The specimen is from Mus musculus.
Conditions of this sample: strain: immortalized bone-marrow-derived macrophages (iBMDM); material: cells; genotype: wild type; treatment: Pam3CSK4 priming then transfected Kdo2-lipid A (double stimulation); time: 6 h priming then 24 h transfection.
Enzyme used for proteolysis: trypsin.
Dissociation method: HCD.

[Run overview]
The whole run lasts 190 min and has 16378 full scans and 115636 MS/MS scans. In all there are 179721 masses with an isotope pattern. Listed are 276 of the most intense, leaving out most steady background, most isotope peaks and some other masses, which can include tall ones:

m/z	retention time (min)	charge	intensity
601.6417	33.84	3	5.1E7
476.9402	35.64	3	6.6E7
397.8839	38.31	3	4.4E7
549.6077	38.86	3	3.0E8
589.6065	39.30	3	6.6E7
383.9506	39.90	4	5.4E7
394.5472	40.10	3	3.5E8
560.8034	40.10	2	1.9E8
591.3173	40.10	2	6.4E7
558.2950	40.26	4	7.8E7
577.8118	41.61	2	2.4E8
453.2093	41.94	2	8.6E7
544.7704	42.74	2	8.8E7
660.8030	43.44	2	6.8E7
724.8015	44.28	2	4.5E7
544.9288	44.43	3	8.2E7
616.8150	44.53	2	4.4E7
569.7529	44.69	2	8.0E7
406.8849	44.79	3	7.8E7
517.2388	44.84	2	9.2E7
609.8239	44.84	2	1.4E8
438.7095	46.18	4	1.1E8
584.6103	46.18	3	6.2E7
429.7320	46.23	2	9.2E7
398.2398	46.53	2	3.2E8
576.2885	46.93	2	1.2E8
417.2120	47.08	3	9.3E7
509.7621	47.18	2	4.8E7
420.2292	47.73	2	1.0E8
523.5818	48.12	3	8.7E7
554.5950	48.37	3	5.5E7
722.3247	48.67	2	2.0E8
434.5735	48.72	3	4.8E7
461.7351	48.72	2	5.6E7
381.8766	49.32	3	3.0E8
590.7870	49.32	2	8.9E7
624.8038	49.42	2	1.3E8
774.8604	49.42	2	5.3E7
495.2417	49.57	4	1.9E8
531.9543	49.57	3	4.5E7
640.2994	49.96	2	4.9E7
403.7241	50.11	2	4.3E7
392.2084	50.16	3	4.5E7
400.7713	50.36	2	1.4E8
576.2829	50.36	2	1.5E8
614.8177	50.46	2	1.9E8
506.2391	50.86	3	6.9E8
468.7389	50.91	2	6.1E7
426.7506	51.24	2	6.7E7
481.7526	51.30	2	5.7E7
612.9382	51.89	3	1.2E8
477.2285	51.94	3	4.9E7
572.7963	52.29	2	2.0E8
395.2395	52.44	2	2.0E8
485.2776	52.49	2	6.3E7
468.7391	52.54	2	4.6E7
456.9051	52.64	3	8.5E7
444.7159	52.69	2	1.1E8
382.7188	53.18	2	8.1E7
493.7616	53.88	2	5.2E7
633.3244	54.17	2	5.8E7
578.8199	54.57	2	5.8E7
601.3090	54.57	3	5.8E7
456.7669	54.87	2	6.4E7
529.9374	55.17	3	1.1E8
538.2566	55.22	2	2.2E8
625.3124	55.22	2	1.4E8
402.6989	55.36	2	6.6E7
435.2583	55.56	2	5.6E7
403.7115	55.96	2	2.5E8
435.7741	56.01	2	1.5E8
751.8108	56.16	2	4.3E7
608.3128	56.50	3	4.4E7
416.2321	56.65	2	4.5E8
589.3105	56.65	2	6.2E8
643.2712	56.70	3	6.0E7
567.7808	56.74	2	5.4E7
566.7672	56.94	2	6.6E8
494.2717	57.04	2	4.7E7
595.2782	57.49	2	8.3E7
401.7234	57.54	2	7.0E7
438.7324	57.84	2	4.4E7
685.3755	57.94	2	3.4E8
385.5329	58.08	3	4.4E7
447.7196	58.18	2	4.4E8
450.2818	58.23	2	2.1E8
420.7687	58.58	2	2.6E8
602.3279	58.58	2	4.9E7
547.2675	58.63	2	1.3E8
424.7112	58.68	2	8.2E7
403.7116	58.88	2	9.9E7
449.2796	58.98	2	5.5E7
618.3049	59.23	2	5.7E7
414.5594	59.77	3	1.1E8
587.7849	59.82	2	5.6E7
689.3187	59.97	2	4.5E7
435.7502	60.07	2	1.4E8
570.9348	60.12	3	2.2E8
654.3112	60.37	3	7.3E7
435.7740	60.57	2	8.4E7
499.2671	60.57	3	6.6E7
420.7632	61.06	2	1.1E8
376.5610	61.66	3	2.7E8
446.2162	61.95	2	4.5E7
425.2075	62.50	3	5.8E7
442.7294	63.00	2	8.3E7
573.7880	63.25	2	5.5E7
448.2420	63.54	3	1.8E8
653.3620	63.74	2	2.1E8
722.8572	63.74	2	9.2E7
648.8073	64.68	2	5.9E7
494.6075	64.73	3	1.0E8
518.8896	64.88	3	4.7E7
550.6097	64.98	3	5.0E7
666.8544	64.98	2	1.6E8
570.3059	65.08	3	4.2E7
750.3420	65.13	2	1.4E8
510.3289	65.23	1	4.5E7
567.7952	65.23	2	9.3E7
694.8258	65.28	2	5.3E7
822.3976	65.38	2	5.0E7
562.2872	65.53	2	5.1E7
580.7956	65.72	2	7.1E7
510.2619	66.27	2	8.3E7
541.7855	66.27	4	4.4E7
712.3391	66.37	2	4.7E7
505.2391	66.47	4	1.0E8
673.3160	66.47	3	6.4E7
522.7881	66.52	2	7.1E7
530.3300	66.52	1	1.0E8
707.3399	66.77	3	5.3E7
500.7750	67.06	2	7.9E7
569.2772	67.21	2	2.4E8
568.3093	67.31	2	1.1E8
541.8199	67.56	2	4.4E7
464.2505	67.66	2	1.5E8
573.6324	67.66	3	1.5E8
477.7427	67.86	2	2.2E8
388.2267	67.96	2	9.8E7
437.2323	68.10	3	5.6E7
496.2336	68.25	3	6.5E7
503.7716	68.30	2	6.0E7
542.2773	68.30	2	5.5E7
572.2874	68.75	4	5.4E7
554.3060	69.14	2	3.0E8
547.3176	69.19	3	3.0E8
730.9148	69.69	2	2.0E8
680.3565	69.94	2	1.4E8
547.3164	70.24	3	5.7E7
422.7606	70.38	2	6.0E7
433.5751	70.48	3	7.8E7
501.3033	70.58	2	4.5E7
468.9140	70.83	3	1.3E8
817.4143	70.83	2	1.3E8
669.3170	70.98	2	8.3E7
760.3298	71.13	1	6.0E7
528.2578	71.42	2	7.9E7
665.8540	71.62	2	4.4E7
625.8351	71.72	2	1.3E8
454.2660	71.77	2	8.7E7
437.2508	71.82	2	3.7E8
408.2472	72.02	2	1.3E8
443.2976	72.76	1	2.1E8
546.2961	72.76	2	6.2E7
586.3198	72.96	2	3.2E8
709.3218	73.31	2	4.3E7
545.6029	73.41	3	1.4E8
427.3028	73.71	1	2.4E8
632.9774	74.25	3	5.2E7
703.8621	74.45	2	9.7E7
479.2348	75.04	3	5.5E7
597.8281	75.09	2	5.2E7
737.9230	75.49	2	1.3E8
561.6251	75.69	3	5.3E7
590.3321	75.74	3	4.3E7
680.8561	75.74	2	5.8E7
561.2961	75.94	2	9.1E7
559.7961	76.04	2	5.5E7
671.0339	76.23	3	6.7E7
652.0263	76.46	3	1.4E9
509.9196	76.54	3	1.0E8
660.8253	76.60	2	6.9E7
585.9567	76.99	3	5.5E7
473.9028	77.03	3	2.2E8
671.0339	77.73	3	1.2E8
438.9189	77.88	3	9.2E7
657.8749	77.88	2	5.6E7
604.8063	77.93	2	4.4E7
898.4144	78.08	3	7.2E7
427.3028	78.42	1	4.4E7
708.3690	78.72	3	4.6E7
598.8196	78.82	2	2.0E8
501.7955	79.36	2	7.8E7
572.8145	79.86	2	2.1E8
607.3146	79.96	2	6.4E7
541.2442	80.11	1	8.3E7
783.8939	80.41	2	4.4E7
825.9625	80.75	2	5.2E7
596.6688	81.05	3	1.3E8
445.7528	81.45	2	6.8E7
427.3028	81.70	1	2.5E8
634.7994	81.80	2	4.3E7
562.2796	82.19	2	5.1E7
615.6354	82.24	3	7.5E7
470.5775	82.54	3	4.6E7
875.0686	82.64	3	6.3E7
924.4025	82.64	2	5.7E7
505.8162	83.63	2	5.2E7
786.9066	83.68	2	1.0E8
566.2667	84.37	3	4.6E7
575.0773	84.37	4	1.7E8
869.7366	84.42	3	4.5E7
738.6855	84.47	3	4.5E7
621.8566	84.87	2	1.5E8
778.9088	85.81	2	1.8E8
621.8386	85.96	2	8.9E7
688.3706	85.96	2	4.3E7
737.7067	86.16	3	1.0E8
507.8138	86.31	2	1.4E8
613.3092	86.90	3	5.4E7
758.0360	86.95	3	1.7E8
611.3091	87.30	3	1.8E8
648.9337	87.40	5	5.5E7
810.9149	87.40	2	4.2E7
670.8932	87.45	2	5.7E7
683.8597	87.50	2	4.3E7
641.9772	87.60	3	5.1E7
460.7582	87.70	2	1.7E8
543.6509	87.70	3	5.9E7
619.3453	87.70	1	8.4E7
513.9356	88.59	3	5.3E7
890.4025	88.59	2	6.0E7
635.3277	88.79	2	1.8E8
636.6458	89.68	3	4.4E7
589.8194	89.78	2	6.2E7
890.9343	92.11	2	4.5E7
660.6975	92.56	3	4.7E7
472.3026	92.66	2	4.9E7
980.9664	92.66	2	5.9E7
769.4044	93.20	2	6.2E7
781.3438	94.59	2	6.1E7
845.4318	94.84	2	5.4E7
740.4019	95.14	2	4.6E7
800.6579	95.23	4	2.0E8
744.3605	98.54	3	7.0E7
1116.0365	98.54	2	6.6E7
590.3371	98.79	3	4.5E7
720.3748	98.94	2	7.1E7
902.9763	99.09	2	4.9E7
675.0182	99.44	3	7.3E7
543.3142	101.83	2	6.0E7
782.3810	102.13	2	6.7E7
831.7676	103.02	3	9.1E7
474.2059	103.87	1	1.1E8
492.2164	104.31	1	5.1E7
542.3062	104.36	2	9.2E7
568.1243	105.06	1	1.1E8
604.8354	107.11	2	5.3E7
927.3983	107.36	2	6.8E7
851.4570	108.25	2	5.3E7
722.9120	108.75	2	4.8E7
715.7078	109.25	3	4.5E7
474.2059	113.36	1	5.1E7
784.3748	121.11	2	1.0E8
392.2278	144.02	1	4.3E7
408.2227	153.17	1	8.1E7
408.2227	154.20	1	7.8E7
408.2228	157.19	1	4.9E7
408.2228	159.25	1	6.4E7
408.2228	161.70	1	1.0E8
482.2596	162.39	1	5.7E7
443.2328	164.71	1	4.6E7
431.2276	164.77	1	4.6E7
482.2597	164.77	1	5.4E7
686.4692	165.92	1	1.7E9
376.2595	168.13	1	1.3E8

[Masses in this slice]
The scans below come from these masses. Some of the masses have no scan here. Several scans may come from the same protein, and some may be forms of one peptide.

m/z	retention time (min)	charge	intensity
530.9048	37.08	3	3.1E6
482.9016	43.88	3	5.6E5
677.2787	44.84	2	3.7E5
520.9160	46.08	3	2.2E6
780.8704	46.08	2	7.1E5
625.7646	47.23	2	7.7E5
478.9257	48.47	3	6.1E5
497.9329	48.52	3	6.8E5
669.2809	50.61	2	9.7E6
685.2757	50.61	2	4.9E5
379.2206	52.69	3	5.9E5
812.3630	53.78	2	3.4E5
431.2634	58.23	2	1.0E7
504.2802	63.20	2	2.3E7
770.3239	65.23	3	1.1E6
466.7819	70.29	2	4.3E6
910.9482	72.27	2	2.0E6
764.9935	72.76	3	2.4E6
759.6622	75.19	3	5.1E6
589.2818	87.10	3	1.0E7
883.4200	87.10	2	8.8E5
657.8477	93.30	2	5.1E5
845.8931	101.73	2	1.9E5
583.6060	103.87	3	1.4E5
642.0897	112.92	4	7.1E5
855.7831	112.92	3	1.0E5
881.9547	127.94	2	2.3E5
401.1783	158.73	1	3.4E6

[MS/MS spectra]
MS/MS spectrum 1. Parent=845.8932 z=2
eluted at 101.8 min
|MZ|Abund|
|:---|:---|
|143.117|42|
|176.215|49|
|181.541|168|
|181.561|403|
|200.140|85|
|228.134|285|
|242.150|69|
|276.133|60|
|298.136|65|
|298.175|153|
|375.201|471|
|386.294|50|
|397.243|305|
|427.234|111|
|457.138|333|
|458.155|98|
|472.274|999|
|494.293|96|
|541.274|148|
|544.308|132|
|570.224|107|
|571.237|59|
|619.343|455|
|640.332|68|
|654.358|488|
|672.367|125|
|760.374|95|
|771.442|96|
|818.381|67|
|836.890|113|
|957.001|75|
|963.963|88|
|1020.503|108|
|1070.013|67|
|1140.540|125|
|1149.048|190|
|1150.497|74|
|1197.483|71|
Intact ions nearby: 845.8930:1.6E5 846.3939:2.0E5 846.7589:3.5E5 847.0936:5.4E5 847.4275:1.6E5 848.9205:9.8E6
Fragment annotation:
y3: 494.293
prec-H2O++: 836.890
y8: 1020.503
b13: 1197.483
Top hit: ASDADGPGPNSEVRYR (confidence 0.25)
Source protein: Protocadherin-16 (Dchs1, E9PVD3), if the peptide is right

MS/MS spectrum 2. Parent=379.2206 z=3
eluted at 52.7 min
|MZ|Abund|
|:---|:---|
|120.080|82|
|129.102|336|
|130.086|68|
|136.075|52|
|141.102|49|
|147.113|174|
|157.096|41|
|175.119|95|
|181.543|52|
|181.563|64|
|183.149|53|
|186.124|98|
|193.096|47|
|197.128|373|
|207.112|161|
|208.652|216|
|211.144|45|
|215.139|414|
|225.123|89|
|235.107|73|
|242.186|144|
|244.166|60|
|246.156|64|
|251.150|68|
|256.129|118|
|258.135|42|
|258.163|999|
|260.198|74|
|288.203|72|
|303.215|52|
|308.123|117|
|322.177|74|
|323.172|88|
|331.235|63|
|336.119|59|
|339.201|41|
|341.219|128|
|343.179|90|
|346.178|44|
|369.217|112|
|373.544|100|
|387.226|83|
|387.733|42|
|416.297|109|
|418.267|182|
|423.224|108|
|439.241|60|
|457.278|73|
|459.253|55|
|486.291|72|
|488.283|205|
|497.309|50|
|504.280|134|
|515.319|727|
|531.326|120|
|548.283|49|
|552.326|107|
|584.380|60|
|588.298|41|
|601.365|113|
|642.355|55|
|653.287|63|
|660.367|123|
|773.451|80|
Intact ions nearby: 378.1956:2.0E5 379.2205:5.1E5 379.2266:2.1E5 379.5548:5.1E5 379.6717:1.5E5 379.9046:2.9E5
Fragment annotation:
immonium F: 120.080
y1-H2O: 129.102
y1-NH3: 130.086
y1: 147.113
y3++: 208.652
y2: 303.215
y5-NH3++: 322.177
b3-NH3: 346.178
prec-NH3+++: 373.544
y6++: 387.226
y3: 416.297
y8++: 504.280
y4: 531.326
b5-NH3: 588.298
y5-H2O: 642.355
y5: 660.367
y6: 773.451
Top hit: KSFLEDIRK (confidence 0.99)
Source protein: 6-phosphogluconate dehydrogenase, decarboxylating (Pgd, Q9DCD0)

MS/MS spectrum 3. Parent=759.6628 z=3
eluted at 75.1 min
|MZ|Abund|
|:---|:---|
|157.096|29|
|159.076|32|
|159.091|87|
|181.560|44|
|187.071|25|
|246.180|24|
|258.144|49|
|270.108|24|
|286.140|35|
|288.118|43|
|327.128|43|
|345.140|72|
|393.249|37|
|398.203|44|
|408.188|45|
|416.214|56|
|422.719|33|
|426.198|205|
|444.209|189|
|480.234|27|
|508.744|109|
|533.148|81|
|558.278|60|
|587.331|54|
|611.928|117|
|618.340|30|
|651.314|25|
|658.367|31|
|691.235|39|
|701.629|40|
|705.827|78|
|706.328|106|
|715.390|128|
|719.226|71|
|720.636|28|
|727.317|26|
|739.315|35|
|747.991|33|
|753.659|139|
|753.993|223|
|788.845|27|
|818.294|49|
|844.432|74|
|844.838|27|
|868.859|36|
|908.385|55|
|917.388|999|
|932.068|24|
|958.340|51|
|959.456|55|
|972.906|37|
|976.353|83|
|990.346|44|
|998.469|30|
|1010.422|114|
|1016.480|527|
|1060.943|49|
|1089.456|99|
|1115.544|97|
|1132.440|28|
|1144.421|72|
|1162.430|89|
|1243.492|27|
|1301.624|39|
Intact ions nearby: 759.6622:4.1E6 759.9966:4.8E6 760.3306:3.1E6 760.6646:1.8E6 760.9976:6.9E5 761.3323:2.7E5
Fragment annotation:
b2: 157.096
internal GT: 159.076
immonium W: 159.091
internal GE: 187.071
y2: 246.180
b3: 258.144
internal TGE-H2O: 270.108
internal TGE: 288.118
internal GTGE: 345.140
y3: 393.249
a5: 416.214
y8++: 422.719
b5-H2O: 426.198
b5: 444.209
y9++: 480.234
y10++: 508.744
internal PC(cam)C(cam)D: 533.148
y11++: 558.278
y5: 587.331
y12++: 651.314
y6: 658.367
y7: 715.390
internal PC(cam)C(cam)DW: 719.226
prec-H2O+++: 753.659
prec-NH3+++: 753.993
y14++: 788.845
internal PC(cam)C(cam)DWV: 818.294
y8: 844.432
y15++: 868.859
y16-H2O++: 908.385
y16++: 917.388
b9-H2O: 958.340
y9: 959.456
y17-H2O++: 972.906
b9: 976.353
y10-H2O: 998.469
y18++: 1010.422
y10: 1016.480
y19++: 1060.943
y20++: 1089.456
y11: 1115.544
b10-H2O: 1144.421
b10: 1162.430
b11-H2O: 1243.492
y12: 1301.624
Top hit: VGTGEPC(cam)C(cam)DWVGDEGAGHFVK (confidence 0.99)
Source protein: 6-phosphogluconate dehydrogenase, decarboxylating (Pgd, Q9DCD0)

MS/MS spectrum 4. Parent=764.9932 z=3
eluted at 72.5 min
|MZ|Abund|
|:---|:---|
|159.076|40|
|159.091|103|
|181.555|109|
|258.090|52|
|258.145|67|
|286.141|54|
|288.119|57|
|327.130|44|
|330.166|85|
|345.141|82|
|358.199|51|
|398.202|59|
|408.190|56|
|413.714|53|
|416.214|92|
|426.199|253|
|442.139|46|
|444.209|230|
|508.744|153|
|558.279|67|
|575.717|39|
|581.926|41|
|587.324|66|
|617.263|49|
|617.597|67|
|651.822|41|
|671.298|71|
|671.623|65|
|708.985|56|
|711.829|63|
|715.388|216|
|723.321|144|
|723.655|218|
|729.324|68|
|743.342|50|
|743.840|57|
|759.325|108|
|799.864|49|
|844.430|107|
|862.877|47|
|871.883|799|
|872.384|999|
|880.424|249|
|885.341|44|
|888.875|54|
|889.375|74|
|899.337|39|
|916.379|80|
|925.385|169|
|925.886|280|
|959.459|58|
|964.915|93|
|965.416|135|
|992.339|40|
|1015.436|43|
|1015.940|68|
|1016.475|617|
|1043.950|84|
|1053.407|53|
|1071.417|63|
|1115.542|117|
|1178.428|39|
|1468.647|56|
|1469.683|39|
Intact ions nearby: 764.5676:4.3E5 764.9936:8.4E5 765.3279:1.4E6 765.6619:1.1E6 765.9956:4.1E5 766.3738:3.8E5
Fragment annotation:
immonium W: 159.091
b3: 258.145
internal TGE: 288.119
internal GTGE: 345.141
y7++: 358.199
y8-H2O++: 413.714
a5: 416.214
b5-H2O: 426.199
b5: 444.209
y10++: 508.744
y11++: 558.279
y5: 587.324
y7: 715.388
prec-NH3+++: 759.325
y8: 844.430
y16-H2O++: 916.379
y16++: 925.385
y16++ 13C: 925.886
y9: 959.459
y10: 1016.475
y11: 1115.542
b10: 1178.428
Top hit: VGTGEPC(cam)C(cam)DW(ox)VGDEGAGHFVK (confidence 0.20) or VGTGEP(ox)C(cam)C(cam)DWVGDEGAGHFVK (confidence 0.20)
Source protein: 6-phosphogluconate dehydrogenase, decarboxylating (Pgd, Q9DCD0), if the peptide is right

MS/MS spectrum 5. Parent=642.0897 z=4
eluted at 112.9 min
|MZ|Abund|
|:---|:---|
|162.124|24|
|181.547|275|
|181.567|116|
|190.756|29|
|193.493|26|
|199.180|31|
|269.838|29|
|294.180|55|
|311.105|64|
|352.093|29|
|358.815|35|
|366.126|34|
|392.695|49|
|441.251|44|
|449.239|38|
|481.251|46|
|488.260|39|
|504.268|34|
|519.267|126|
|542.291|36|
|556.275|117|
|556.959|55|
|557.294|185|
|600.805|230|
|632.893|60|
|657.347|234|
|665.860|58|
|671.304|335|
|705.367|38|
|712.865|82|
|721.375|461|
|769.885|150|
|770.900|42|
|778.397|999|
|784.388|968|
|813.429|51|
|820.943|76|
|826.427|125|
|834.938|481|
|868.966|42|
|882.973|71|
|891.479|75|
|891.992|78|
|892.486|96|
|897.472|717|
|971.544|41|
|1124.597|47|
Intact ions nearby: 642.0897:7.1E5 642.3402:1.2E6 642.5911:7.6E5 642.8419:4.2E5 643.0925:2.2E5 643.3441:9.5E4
Fragment annotation:
y2: 294.180
y6++: 392.695
y3: 441.251
y7++: 449.239
b12+++: 481.251
b13+++: 519.267
y4: 556.275
b14+++: 556.959
b10++: 600.805
b11++: 657.347
y5: 671.304
b12-NH3++: 712.865
b12++: 721.375
b13-NH3++: 769.885
b13++: 778.397
y6: 784.388
b14-NH3++: 826.427
b14++: 834.938
b15-NH3++: 882.973
b15++: 891.479
y7: 897.472
y9: 1124.597
Top hit: IKDAFERNPELQNLLLDDFFK (confidence 0.99)
Source protein: 6-phosphogluconate dehydrogenase, decarboxylating (Pgd, Q9DCD0)

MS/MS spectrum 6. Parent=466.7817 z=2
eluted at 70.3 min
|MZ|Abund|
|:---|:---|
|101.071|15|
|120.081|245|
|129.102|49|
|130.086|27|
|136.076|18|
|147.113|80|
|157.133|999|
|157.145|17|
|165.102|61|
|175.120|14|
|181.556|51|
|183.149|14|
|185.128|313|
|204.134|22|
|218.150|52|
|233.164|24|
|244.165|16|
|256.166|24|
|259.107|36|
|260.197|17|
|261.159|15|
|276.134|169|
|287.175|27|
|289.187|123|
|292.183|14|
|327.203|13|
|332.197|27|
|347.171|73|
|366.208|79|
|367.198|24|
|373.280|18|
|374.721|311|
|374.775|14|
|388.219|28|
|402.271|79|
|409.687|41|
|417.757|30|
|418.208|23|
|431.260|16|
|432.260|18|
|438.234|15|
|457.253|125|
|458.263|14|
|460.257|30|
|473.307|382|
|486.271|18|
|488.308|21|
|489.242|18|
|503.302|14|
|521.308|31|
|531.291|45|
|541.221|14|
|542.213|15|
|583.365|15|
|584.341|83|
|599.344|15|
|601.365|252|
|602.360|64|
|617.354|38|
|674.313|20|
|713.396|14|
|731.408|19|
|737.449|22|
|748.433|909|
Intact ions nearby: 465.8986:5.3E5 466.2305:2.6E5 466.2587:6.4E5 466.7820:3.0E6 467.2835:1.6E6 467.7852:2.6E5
Fragment annotation:
immonium Q: 101.071
immonium F: 120.081
y1-H2O: 129.102
y1-NH3: 130.086
y1: 147.113
a2: 157.133
b2: 185.128
y2: 218.150
internal IF-CO: 233.164
internal AIA: 256.166
internal IF: 261.159
internal FQ: 276.134
y3: 289.187
internal AIAA: 327.203
b3: 332.197
internal FQA: 347.171
y7-NH3++: 366.208
y7++: 374.721
y4: 402.271
y8++: 431.260
a4: 432.260
prec-NH3++: 458.263
b4: 460.257
y5: 473.307
b5: 531.291
y6-NH3: 584.341
y6: 601.365
y7-NH3: 731.408
y7: 748.433
Top hit: AIFQAIAAK (confidence 0.99)
Source protein: 6-phosphogluconate dehydrogenase, decarboxylating (Pgd, Q9DCD0)

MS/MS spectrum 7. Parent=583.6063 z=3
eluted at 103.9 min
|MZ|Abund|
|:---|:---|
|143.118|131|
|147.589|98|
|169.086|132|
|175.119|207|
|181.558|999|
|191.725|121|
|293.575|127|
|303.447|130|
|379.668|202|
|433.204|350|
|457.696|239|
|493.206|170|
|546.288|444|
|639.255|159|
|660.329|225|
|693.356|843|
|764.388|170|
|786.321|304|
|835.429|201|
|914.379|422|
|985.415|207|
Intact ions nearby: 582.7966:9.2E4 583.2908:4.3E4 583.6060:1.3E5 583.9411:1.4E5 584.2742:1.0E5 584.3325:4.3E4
Fragment annotation:
y1: 175.119
y3: 433.204
b7++: 457.696
b8++: 493.206
y4: 546.288
b5: 639.255
y5: 693.356
y6: 764.388
b6: 786.321
y7: 835.429
b7: 914.379
b8: 985.415
Top hit: (pyro)-QQDHFFQAAFLEER (confidence 0.99)
Source protein: Pleckstrin (Plek, Q9JHK5)

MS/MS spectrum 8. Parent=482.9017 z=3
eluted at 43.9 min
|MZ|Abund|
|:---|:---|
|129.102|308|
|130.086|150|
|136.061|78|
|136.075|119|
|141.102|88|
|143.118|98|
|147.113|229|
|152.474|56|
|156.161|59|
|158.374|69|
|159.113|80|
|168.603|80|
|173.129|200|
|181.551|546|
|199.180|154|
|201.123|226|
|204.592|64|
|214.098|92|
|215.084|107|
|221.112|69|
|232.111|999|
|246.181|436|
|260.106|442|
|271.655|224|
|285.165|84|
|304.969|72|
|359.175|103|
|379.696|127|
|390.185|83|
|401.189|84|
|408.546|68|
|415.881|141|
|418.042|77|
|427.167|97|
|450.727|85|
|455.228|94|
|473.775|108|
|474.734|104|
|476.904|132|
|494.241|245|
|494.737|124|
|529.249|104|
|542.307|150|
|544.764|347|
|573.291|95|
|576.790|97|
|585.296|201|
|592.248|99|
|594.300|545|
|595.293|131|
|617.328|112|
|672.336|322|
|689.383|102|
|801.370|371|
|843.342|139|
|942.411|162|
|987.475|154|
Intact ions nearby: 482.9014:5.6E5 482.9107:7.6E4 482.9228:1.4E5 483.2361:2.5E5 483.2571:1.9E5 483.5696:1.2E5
Fragment annotation:
y1-H2O: 129.102
y1-NH3: 130.086
y1: 147.113
internal VT-CO: 173.129
internal VT: 201.123
a2: 232.111
y2: 246.181
b2: 260.106
b3: 359.175
y7++: 401.189
y8++: 450.727
prec-H2O+++: 476.904
y9++: 494.241
b5-H2O: 529.249
y10++: 544.764
y5: 585.296
b11-H2O++: 592.248
y11++: 594.300
y6: 672.336
y7: 801.370
y9: 987.475
Top hit: C(cam)VVTSVESSHDVK (confidence 0.99)
Source protein: Pleckstrin (Plek, Q9JHK5)

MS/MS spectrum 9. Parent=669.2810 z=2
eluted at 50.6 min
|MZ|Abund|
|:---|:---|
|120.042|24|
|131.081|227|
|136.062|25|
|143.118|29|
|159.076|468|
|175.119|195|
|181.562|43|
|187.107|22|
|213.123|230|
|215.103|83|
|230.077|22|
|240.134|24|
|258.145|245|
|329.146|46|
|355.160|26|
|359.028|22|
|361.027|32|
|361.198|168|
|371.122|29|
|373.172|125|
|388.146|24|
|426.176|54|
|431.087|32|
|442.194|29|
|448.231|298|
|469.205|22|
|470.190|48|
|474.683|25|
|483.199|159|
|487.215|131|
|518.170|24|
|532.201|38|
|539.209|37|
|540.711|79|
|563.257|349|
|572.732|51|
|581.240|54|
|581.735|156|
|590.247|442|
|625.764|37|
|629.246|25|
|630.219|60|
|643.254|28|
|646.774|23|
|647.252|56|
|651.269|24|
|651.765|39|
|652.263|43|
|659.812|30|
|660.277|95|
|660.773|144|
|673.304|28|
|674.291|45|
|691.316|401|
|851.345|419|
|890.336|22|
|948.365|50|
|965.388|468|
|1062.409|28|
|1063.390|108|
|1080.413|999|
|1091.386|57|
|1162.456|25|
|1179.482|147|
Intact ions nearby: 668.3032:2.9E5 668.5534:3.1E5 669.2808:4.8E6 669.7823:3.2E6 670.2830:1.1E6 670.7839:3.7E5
Fragment annotation:
a2: 131.081
b2: 159.076
y1: 175.119
internal VD-CO: 187.107
internal VD: 215.103
internal DN: 230.077
b3-H2O: 240.134
b3: 258.145
internal VDN: 329.146
b4-H2O: 355.160
y2: 361.198
b4: 373.172
y6++: 426.176
y3: 448.231
b5-H2O: 469.205
b5-NH3: 470.190
y7-NH3++: 474.683
y7++: 483.199
b5: 487.215
internal DNC(cam)Q: 518.170
y8-NH3++: 532.201
y8++: 540.711
y4: 563.257
y9-H2O++: 581.240
y9-NH3++: 581.735
y9++: 590.247
y10++: 625.764
b6-NH3: 630.219
b6: 647.252
prec-H2O++: 660.277
prec-NH3++: 660.773
y5-H2O: 673.304
y5-NH3: 674.291
y5: 691.316
y6: 851.345
b8: 890.336
y7-NH3: 948.365
y7: 965.388
y8-H2O: 1062.409
y8-NH3: 1063.390
y8: 1080.413
y9-NH3: 1162.456
y9: 1179.482
Top hit: SAVDNC(cam)QDSWR (confidence 0.99)
Source protein: 6-phosphogluconate dehydrogenase, decarboxylating (Pgd, Q9DCD0)

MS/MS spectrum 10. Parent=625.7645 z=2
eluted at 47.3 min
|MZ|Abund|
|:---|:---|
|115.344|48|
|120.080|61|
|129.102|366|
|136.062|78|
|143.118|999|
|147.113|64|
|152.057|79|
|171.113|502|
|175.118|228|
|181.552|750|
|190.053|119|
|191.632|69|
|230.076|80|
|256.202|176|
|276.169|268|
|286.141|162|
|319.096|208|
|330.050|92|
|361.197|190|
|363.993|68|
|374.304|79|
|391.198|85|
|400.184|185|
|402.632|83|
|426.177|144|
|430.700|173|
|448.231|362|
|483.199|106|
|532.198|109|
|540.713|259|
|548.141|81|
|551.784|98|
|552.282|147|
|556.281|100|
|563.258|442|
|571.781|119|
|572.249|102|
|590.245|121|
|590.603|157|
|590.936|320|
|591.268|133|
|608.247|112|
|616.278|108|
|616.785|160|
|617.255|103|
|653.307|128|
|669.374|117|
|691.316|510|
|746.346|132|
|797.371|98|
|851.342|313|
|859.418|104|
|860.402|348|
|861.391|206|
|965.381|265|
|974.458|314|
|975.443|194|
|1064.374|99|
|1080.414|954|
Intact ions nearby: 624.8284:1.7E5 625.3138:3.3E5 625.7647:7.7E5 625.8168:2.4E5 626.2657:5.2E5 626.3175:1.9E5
Relative to scan 9, the neutral mass is about 87.03 Da lighter. The peaks in common include scan 9's y5, y6, y6++, y7, y7++, y8, y8++ and y9++. Moved by the same mass: that scan's b3 to 171.113 (b2 here), b4 to 286.141 (b3 here), b5 to 400.184 (b4 here).
Fragment annotation:
a2: 143.118
b2: 171.113
y1: 175.118
internal DN: 230.076
b3: 286.141
y2: 361.197
b4: 400.184
y6++: 426.177
y3: 448.231
y7++: 483.199
y8-NH3++: 532.198
y8++: 540.713
y4: 563.258
y9++: 590.245
prec-NH3++: 617.255
y5: 691.316
y6: 851.342
y7: 965.381
y8: 1080.414
Top hit: AVDNC(cam)QDSWR (confidence 0.99)
Source protein: 6-phosphogluconate dehydrogenase, decarboxylating (Pgd, Q9DCD0)

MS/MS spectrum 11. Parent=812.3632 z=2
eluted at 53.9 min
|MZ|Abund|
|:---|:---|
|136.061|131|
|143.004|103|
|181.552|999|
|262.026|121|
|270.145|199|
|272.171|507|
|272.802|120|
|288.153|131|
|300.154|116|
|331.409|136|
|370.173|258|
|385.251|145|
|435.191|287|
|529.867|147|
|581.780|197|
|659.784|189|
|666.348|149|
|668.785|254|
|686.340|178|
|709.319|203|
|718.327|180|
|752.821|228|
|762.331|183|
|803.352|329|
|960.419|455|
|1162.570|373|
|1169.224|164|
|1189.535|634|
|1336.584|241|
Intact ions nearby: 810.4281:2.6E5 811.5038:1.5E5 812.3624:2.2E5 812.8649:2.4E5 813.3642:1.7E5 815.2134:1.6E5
Fragment annotation:
b3-H2O: 270.145
y2: 272.171
b3: 288.153
y3: 385.251
b4: 435.191
y11-H2O++: 659.784
y11++: 668.785
y12-H2O++: 709.319
y12++: 718.327
y13-H2O++: 752.821
prec-H2O++: 803.352
y8: 960.419
y10: 1189.535
y11: 1336.584
Top hit: TSVM(ox)TQDDSEELPR (confidence 0.90)
Source protein: Nuclear pore complex protein Nup107 (Nup107, Q8BH74)

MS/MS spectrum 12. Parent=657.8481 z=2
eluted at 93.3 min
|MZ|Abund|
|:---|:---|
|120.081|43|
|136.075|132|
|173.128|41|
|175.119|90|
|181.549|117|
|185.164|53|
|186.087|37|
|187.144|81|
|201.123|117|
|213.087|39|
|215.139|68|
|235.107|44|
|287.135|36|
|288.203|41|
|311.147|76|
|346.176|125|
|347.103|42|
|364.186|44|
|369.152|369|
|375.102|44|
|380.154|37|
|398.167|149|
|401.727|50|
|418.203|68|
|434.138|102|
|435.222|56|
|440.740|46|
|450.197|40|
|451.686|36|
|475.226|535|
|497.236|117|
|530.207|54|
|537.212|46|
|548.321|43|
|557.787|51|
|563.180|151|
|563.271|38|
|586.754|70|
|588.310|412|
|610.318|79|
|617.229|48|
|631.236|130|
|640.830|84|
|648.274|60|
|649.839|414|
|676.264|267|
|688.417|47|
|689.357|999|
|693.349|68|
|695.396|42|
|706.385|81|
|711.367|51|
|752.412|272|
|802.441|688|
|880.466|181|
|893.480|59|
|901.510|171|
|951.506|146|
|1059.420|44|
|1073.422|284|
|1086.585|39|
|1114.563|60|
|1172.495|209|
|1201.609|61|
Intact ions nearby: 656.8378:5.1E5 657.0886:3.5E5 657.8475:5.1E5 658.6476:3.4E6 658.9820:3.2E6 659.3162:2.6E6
Fragment annotation:
immonium F: 120.081
immonium Y: 136.075
a2: 173.128
y1: 175.119
b2: 201.123
y2: 288.203
b3-H2O: 346.176
b3: 364.186
b4: 435.222
y7++: 440.740
y4: 548.321
y9++: 557.787
b5: 563.271
y6-CH4SO: 688.417
y5: 695.396
y6: 752.412
y7: 880.466
y8: 951.506
y9: 1114.563
y10: 1201.609
Top hit: ISYAQGFM(ox)LLR (confidence 0.99)
Source protein: 6-phosphogluconate dehydrogenase, decarboxylating (Pgd, Q9DCD0)

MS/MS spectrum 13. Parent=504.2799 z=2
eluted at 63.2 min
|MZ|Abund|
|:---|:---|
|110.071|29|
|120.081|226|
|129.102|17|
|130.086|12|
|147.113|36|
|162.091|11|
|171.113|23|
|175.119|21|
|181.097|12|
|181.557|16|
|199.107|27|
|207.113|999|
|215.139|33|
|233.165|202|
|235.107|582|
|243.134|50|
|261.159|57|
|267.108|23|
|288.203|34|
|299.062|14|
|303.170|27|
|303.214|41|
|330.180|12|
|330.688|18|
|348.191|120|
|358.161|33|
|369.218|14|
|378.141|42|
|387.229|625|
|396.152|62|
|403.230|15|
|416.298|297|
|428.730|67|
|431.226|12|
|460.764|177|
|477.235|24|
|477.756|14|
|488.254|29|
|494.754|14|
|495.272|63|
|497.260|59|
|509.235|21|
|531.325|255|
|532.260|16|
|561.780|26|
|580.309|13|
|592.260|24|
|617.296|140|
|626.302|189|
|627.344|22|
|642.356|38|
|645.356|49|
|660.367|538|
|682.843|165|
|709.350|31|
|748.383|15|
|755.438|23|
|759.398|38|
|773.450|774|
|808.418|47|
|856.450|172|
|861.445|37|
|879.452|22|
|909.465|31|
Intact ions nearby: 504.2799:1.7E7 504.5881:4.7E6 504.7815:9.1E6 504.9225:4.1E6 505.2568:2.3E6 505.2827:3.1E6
Relative to scan 2, this peptide measures about 128.09 Da lighter. The peaks in common include scan 2's y1, y2, y3, y4, y5, y6 and y6++.
Fragment annotation:
immonium F: 120.081
y1-H2O: 129.102
y1-NH3: 130.086
y1: 147.113
a2: 207.113
internal LE-CO: 215.139
internal FL-CO: 233.165
b2: 235.107
internal LE: 243.134
internal FL: 261.159
y2: 303.214
b3-H2O: 330.180
y5++: 330.688
b3: 348.191
internal LED: 358.161
y6++: 387.229
y3: 416.298
b7++: 431.226
y7++: 460.764
b4: 477.235
prec-H2O++: 495.272
y4: 531.325
b5: 592.260
y5-H2O: 642.356
y5: 660.367
y6-H2O: 755.438
y6: 773.450
b7: 861.445
Top hit: SFLEDIRK (confidence 0.99)
Source protein: 6-phosphogluconate dehydrogenase, decarboxylating (Pgd, Q9DCD0)
Looks chimeric with: PTVEELYR (2+, m/z 503.76): y1 175.119, b2 199.107, y4 580.309, y5 709.350, y6 808.418, y7 909.465

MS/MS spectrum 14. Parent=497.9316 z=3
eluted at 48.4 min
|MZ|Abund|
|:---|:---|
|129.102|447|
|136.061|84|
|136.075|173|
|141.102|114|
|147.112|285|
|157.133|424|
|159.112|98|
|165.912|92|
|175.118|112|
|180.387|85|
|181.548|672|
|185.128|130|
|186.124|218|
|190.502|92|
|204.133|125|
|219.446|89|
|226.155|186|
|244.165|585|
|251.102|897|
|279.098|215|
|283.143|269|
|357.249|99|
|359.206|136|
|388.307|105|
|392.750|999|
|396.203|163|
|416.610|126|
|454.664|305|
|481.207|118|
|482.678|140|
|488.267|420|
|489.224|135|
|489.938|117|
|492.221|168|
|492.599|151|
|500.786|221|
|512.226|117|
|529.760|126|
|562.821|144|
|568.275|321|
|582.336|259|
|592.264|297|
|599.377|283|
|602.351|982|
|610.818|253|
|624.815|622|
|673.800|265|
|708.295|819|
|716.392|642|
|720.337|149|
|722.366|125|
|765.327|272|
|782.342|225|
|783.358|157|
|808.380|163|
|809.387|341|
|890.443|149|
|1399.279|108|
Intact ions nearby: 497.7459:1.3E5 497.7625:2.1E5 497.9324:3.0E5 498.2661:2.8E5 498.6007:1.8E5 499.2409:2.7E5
Fragment annotation:
y1-H2O: 129.102
immonium Y: 136.075
y1: 147.112
y2-H2O: 226.155
y2: 244.165
y3: 357.249
y7++: 392.750
b3: 492.221
y9++: 500.786
b9++: 568.275
y5: 599.377
b10++: 624.815
b5: 708.295
b6: 765.327
Top hit: (cam)-YRDTDGKELLPK (confidence 0.45) or YRD(cam)TDGKELLPK (confidence 0.20)
Source protein: 6-phosphogluconate dehydrogenase, decarboxylating (Pgd, Q9DCD0), if the peptide is right

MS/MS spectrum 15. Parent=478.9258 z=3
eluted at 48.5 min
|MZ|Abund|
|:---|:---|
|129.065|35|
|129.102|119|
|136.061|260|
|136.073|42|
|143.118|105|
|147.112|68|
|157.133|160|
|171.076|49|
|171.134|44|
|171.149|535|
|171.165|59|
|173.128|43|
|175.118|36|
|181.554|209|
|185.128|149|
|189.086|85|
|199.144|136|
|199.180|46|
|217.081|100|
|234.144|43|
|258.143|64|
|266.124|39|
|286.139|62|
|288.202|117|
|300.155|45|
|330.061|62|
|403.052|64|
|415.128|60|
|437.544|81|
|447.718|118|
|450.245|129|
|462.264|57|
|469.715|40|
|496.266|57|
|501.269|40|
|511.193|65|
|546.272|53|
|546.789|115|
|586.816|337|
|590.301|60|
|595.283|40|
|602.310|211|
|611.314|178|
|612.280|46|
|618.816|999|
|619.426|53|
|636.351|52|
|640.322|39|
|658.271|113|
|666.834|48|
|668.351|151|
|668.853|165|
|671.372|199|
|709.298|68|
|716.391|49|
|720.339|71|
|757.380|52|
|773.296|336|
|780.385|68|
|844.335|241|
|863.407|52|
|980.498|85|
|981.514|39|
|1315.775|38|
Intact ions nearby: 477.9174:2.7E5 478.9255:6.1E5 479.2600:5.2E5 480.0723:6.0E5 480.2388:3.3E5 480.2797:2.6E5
Fragment annotation:
y1-H2O: 129.102
y1: 147.112
a2: 171.149
b2: 199.144
y2: 234.144
internal SLK(cam)D: 501.269
y9-NH3++: 546.272
y11-CH4SO++: 586.816
y10++: 590.301
y5: 595.283
y11++: 618.816
y12-CH4SO++: 636.351
y12++: 668.351
y12++ 13C: 668.853
y6-CH4SO: 716.391
y6: 780.385
y8: 980.498
Top hit: VVGAQSLK(cam)DM(ox)VSK (confidence 0.65) or VVGAQSLKD(cam)M(ox)VSK (confidence 0.10)
Source protein: 6-phosphogluconate dehydrogenase, decarboxylating (Pgd, Q9DCD0), if the peptide is right

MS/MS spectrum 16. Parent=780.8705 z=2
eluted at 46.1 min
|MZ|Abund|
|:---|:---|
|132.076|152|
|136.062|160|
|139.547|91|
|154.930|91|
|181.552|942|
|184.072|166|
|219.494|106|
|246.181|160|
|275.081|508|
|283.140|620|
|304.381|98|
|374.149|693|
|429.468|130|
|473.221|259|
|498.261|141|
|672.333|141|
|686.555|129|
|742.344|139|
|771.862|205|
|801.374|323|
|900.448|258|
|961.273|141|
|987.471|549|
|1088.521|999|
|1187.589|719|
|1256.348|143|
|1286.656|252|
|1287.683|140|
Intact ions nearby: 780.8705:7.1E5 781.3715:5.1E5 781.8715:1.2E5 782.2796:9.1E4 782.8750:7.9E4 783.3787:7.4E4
Relative to scan 8, the neutral mass is about 114.04 Da heavier. Recurring here: scan 8's y2, y6, y7 and y9. Moved by the same mass: scan 8's b2 to 374.149 (b3 here), b3 to 473.221 (b4 here).
Fragment annotation:
y2: 246.181
b2: 275.081
b3: 374.149
b4: 473.221
y4: 498.261
y6: 672.333
prec-H2O++: 771.862
y7: 801.374
y8: 900.448
y9: 987.471
y10: 1088.521
y11: 1187.589
y12: 1286.656
Top hit: (cam)-GC(cam)VVTSVESSHDVK (confidence 0.85)
Source protein: Pleckstrin (Plek, Q9JHK5)

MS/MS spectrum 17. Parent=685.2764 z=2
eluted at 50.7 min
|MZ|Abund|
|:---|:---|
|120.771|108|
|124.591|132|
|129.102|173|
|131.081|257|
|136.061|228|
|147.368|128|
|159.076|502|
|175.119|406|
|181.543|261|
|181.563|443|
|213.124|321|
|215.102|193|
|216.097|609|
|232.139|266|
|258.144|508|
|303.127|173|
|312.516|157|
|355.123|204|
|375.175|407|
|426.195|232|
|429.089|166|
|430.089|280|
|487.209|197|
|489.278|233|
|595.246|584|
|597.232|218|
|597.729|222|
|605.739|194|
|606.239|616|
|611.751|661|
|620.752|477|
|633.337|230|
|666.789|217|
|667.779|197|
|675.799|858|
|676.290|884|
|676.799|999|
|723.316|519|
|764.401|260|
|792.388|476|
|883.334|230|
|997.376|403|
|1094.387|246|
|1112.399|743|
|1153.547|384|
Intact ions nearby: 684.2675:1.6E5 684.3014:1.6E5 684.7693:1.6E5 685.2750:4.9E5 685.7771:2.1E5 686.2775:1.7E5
Compared with scan 9, the neutral mass is about 31.99 Da heavier. The peaks in common include that scan's b2, b3, b5 and y1. Moved by the same mass, divided by the ion's charge: that scan's y4 to 595.246, y6 to 883.334, y7 to 997.376, y8 to 1112.399, y9++ to 606.239.
Fragment annotation:
a2: 131.081
b2: 159.076
y1: 175.119
b3: 258.144
y2-H2O: 375.175
b5: 487.209
y4: 595.246
y9-H2O++: 597.232
y9-NH3++: 597.729
y9++: 606.239
y6: 883.334
y7: 997.376
y8-H2O: 1094.387
y8: 1112.399
Top hit: SAVDNC(cam)QDSW(diox)R (confidence 0.85)
Source protein: 6-phosphogluconate dehydrogenase, decarboxylating (Pgd, Q9DCD0)

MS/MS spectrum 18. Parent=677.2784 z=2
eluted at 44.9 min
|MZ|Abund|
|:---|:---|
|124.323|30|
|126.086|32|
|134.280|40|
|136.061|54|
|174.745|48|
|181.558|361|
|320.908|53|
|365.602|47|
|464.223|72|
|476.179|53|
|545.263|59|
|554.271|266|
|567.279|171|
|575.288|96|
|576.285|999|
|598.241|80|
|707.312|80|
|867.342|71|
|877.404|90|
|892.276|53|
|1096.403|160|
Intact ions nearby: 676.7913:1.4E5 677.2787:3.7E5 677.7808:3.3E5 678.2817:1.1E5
Relative to scan 9, the neutral mass is about 15.99 Da heavier. Shifted by that mass, divided by the ion's charge: that scan's y3 to 464.223, y5 to 707.312, y6 to 867.342, y8 to 1096.403, y9++ to 598.241.
Fragment annotation:
y3: 464.223
y9++: 598.241
y5: 707.312
y6: 867.342
y8: 1096.403
Top hit: SAVDNC(cam)QDSW(ox)R (confidence 0.70)
Source protein: 6-phosphogluconate dehydrogenase, decarboxylating (Pgd, Q9DCD0), if the peptide is right

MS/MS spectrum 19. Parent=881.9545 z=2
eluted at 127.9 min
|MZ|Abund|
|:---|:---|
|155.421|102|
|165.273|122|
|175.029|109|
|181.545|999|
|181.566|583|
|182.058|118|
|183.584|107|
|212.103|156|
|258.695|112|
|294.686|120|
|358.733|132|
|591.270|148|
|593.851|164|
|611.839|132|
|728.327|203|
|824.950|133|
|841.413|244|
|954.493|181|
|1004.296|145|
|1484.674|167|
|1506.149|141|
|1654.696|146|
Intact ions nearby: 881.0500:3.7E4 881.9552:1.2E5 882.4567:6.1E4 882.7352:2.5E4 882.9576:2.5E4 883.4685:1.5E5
Fragment annotation:
b2: 212.103
y5: 728.327
y6: 841.413
y7: 954.493
Top hit: NPELQNLLLDD(cam)FFK (confidence 0.20) or NPELQNLLLD(cam)DFFK (confidence 0.20)
Source protein: 6-phosphogluconate dehydrogenase, decarboxylating (Pgd, Q9DCD0), if the peptide is right

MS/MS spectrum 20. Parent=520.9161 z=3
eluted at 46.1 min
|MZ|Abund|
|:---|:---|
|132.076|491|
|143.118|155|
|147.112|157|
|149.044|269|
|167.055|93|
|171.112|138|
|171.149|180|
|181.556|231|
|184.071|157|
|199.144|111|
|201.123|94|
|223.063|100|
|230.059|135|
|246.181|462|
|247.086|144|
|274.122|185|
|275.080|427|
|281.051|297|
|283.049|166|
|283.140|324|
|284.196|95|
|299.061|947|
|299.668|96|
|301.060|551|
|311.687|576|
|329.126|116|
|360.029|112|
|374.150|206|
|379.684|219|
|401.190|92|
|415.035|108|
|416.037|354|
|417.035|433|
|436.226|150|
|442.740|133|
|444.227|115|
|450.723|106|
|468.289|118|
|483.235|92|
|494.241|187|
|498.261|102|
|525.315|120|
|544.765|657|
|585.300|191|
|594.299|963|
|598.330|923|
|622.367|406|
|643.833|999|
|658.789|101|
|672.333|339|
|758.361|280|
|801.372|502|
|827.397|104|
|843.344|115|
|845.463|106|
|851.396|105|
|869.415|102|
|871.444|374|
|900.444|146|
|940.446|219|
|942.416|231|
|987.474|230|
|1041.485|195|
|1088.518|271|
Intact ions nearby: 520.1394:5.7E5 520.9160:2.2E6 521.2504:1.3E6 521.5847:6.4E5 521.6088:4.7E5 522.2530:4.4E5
The same neutral mass as scan 16, in a different charge state and at about the same time. Recurring here: scan 16's b2, b3, y2, y6, y7, y8, y9 and y10.
Fragment annotation:
y1: 147.112
y2: 246.181
a2: 247.086
b2: 275.080
b3: 374.150
y7++: 401.190
y8++: 450.723
y9++: 494.241
y10++: 544.765
y5: 585.300
y11++: 594.299
y12++: 643.833
y6: 672.333
y7: 801.372
y8: 900.444
y9: 987.474
y10: 1088.518
Top hit: (cam)-GC(cam)VVTSVESSHDVK (confidence 0.85)
Source protein: Pleckstrin (Plek, Q9JHK5)

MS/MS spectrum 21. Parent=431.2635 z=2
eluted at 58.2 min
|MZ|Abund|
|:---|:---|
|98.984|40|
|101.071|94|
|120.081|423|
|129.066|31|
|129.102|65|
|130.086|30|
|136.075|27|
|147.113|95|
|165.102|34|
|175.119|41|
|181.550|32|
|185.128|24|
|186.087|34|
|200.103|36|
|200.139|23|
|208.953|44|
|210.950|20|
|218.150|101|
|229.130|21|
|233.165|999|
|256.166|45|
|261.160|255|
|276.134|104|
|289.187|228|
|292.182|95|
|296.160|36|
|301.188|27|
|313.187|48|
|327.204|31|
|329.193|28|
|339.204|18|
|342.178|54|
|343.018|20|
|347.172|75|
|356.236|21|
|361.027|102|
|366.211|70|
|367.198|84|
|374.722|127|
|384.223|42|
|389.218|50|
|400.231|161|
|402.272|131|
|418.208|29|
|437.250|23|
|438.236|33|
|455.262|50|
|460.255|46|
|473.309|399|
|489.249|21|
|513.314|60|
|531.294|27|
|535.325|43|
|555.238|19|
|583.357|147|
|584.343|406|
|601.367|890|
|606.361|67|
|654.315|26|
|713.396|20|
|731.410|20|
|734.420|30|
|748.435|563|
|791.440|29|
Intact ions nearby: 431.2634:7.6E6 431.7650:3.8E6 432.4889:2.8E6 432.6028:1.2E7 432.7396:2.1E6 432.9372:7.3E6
Relative to scan 6, the neutral mass is about 71.04 Da lighter. Recurring here: that scan's y1, y2, y3, y4, y5, y6, y7 and y7++. Moved by the same mass: scan 6's b3 to 261.160 (b2 here), b4 to 389.218 (b3 here), b5 to 460.255 (b4 here).
Fragment annotation:
immonium Q: 101.071
immonium F: 120.081
y1-H2O: 129.102
y1-NH3: 130.086
y1: 147.113
internal AI: 185.128
internal QA: 200.103
y2-H2O: 200.139
y2: 218.150
a2: 233.165
internal AIA: 256.166
b2: 261.160
internal FQ: 276.134
y3: 289.187
y6++: 301.188
internal QAI: 313.187
internal AIAA: 327.204
internal FQA: 347.172
y7-NH3++: 366.211
y7++: 374.722
internal QAIA: 384.223
b3: 389.218
y4: 402.272
b4: 460.255
y5: 473.309
y6-NH3: 584.343
y6: 601.367
y7-NH3: 731.410
y7: 748.435
Top hit: IFQAIAAK (confidence 0.99)
Source protein: 6-phosphogluconate dehydrogenase, decarboxylating (Pgd, Q9DCD0)

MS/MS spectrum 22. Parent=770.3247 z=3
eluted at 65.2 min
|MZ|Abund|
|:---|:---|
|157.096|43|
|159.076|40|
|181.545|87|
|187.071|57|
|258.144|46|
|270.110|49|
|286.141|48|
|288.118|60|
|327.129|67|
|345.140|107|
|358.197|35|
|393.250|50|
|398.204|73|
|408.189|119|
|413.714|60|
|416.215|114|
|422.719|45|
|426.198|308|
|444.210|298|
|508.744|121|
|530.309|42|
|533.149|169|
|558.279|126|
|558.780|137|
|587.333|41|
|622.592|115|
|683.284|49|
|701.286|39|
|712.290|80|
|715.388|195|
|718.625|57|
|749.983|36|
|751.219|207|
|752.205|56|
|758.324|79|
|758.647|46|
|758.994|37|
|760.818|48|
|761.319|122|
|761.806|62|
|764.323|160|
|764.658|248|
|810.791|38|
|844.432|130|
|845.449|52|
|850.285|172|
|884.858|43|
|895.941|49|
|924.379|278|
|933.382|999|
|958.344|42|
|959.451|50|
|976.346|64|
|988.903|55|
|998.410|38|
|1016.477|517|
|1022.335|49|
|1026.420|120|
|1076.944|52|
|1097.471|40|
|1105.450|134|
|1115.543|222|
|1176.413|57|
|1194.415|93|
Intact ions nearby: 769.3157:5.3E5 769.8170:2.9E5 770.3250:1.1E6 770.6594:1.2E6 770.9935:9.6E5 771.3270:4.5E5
Compared with scan 3, the neutral mass is about 31.99 Da heavier. Shared peaks include scan 3's y7, y8, y8++, y9, y10, y10++, y11 and y11++. Shifted by that mass, divided by the ion's charge: that scan's b10 to 1194.415, y15++ to 884.858, y16++ to 933.382, y18++ to 1026.420, y19++ to 1076.944.
Fragment annotation:
b2: 157.096
internal GT: 159.076
internal GE: 187.071
b3: 258.144
internal TGE-H2O: 270.110
internal TGE: 288.118
internal GTGE: 345.140
y7++: 358.197
y3: 393.250
y8-H2O++: 413.714
a5: 416.215
y8++: 422.719
b5-H2O: 426.198
b5: 444.210
y10++: 508.744
y4: 530.309
internal PC(cam)C(cam)D: 533.149
y11++: 558.279
y11++ 13C: 558.780
y5: 587.333
b7-H2O: 683.284
b7: 701.286
y7: 715.388
internal PC(cam)C(cam)DW(diox): 751.219
prec-H2O+++: 764.323
prec-NH3+++: 764.658
y8: 844.432
internal PC(cam)C(cam)DW(diox)V: 850.285
y15++: 884.858
y16-H2O++: 924.379
y16++: 933.382
b9-H2O: 958.344
y9: 959.451
b9: 976.346
y17-H2O++: 988.903
y10: 1016.477
y18++: 1026.420
y19++: 1076.944
y20++: 1105.450
y11: 1115.543
b10-H2O: 1176.413
b10: 1194.415
Top hit: VGTGEPC(cam)C(cam)DW(diox)VGDEGAGHFVK (confidence 0.90)
Source protein: 6-phosphogluconate dehydrogenase, decarboxylating (Pgd, Q9DCD0)

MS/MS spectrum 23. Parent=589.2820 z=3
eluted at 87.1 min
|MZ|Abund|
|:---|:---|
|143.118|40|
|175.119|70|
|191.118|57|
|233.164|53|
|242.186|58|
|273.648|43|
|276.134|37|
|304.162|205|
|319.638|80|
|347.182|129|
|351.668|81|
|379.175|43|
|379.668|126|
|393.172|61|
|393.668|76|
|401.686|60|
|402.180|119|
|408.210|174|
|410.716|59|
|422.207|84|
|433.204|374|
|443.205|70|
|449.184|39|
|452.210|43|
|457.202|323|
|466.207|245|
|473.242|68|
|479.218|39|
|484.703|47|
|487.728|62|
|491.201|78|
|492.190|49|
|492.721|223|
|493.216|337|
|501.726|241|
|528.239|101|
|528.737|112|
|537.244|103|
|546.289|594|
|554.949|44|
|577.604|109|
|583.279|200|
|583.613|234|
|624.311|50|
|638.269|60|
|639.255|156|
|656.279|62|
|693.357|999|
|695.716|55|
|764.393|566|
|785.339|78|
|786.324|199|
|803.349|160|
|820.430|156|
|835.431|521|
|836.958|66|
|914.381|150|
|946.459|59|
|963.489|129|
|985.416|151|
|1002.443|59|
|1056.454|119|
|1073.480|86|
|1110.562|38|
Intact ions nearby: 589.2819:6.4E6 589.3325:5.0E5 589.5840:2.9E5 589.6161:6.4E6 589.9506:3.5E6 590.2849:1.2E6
Relative to scan 7, this peptide measures about 17.03 Da heavier. The peaks in common include that scan's y1, y3, y4, y5, y6 and y7. Shifted by that mass, divided by the ion's charge: scan 7's b5 to 656.279, b6 to 803.349, b7++ to 466.207, b8 to 1002.443, b8++ to 501.726.
Fragment annotation:
y1: 175.119
y4++: 273.648
internal FQ: 276.134
y2: 304.162
b5-H2O++: 319.638
y5++: 347.182
b6-H2O++: 393.172
b6-NH3++: 393.668
b6++: 402.180
y3: 433.204
b7-H2O++: 457.202
b7++: 466.207
y8-H2O++: 473.242
b4-H2O: 491.201
b8-H2O++: 492.721
b8-NH3++: 493.216
b8++: 501.726
b9-H2O++: 528.239
b9-H2O++ 13C: 528.737
b9++: 537.244
y4: 546.289
prec-H2O+++: 583.279
prec-H2O+++ 13C: 583.613
b5-H2O: 638.269
b5-NH3: 639.255
b5: 656.279
y5: 693.357
y6: 764.393
b6-H2O: 785.339
b6-NH3: 786.324
b6: 803.349
y7: 835.431
b7-NH3: 914.381
y8-NH3: 946.459
y8: 963.489
b8-NH3: 985.416
b8: 1002.443
b9-NH3: 1056.454
b9: 1073.480
y9: 1110.562
Top hit: QQDHFFQAAFLEER (confidence 0.99)
Source protein: Pleckstrin (Plek, Q9JHK5)

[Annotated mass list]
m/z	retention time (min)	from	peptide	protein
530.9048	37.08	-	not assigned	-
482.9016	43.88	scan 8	C(cam)VVTSVESSHDVK	Plek
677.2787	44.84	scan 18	SAVDNC(cam)QDSW(ox)R (uncertain)	Pgd, if the peptide is right
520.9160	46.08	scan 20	(cam)-GC(cam)VVTSVESSHDVK	Plek
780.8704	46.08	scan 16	(cam)-GC(cam)VVTSVESSHDVK	Plek
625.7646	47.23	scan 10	AVDNC(cam)QDSWR	Pgd
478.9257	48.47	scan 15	VVGAQSLK(cam)DM(ox)VSK (uncertain)	Pgd, if the peptide is right
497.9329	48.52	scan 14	(cam)-YRDTDGKELLPK (only a guess)	Pgd, if the peptide is right
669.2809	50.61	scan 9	SAVDNC(cam)QDSWR	Pgd
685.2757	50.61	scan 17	SAVDNC(cam)QDSW(diox)R	Pgd
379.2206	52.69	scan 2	KSFLEDIRK	Pgd
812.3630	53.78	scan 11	TSVM(ox)TQDDSEELPR	Nup107
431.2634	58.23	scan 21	IFQAIAAK	Pgd
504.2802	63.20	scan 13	SFLEDIRK	Pgd
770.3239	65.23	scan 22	VGTGEPC(cam)C(cam)DW(diox)VGDEGAGHFVK	Pgd
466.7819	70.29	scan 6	AIFQAIAAK	Pgd
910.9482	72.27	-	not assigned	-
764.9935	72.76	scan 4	VGTGEPC(cam)C(cam)DW(ox)VGDEGAGHFVK (only a guess)	Pgd, if the peptide is right
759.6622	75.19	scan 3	VGTGEPC(cam)C(cam)DWVGDEGAGHFVK	Pgd
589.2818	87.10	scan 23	QQDHFFQAAFLEER	Plek
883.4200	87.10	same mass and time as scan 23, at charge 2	QQDHFFQAAFLEER	Plek
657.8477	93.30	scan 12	ISYAQGFM(ox)LLR	Pgd
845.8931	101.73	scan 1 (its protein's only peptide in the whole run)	ASDADGPGPNSEVRYR (only a guess)	Dchs1, if the peptide is right (rests on one peptide)
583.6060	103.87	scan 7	(pyro)-QQDHFFQAAFLEER	Plek
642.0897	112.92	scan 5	IKDAFERNPELQNLLLDDFFK	Pgd
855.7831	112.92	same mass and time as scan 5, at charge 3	IKDAFERNPELQNLLLDDFFK	Pgd
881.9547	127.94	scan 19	NPELQNLLLDD(cam)FFK (only a guess)	Pgd, if the peptide is right
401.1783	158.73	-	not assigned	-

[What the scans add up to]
- Scans 2, 3, 5, 6, 9, 10, 12, 13, 17, 21 and 22: 9 peptides of 6-phosphogluconate dehydrogenase, decarboxylating (Pgd, Q9DCD0). These scans cover residues 155-184, 317-325, 333-343 and 376-407 of its 483 residues. Scans 4, 14, 15, 18 and 19 may belong here too.
- Scans 7, 8, 16, 20 and 23: 3 peptides of Pleckstrin (Plek, Q9JHK5). These scans cover residues 76-89 and 294-307 of its 350 residues.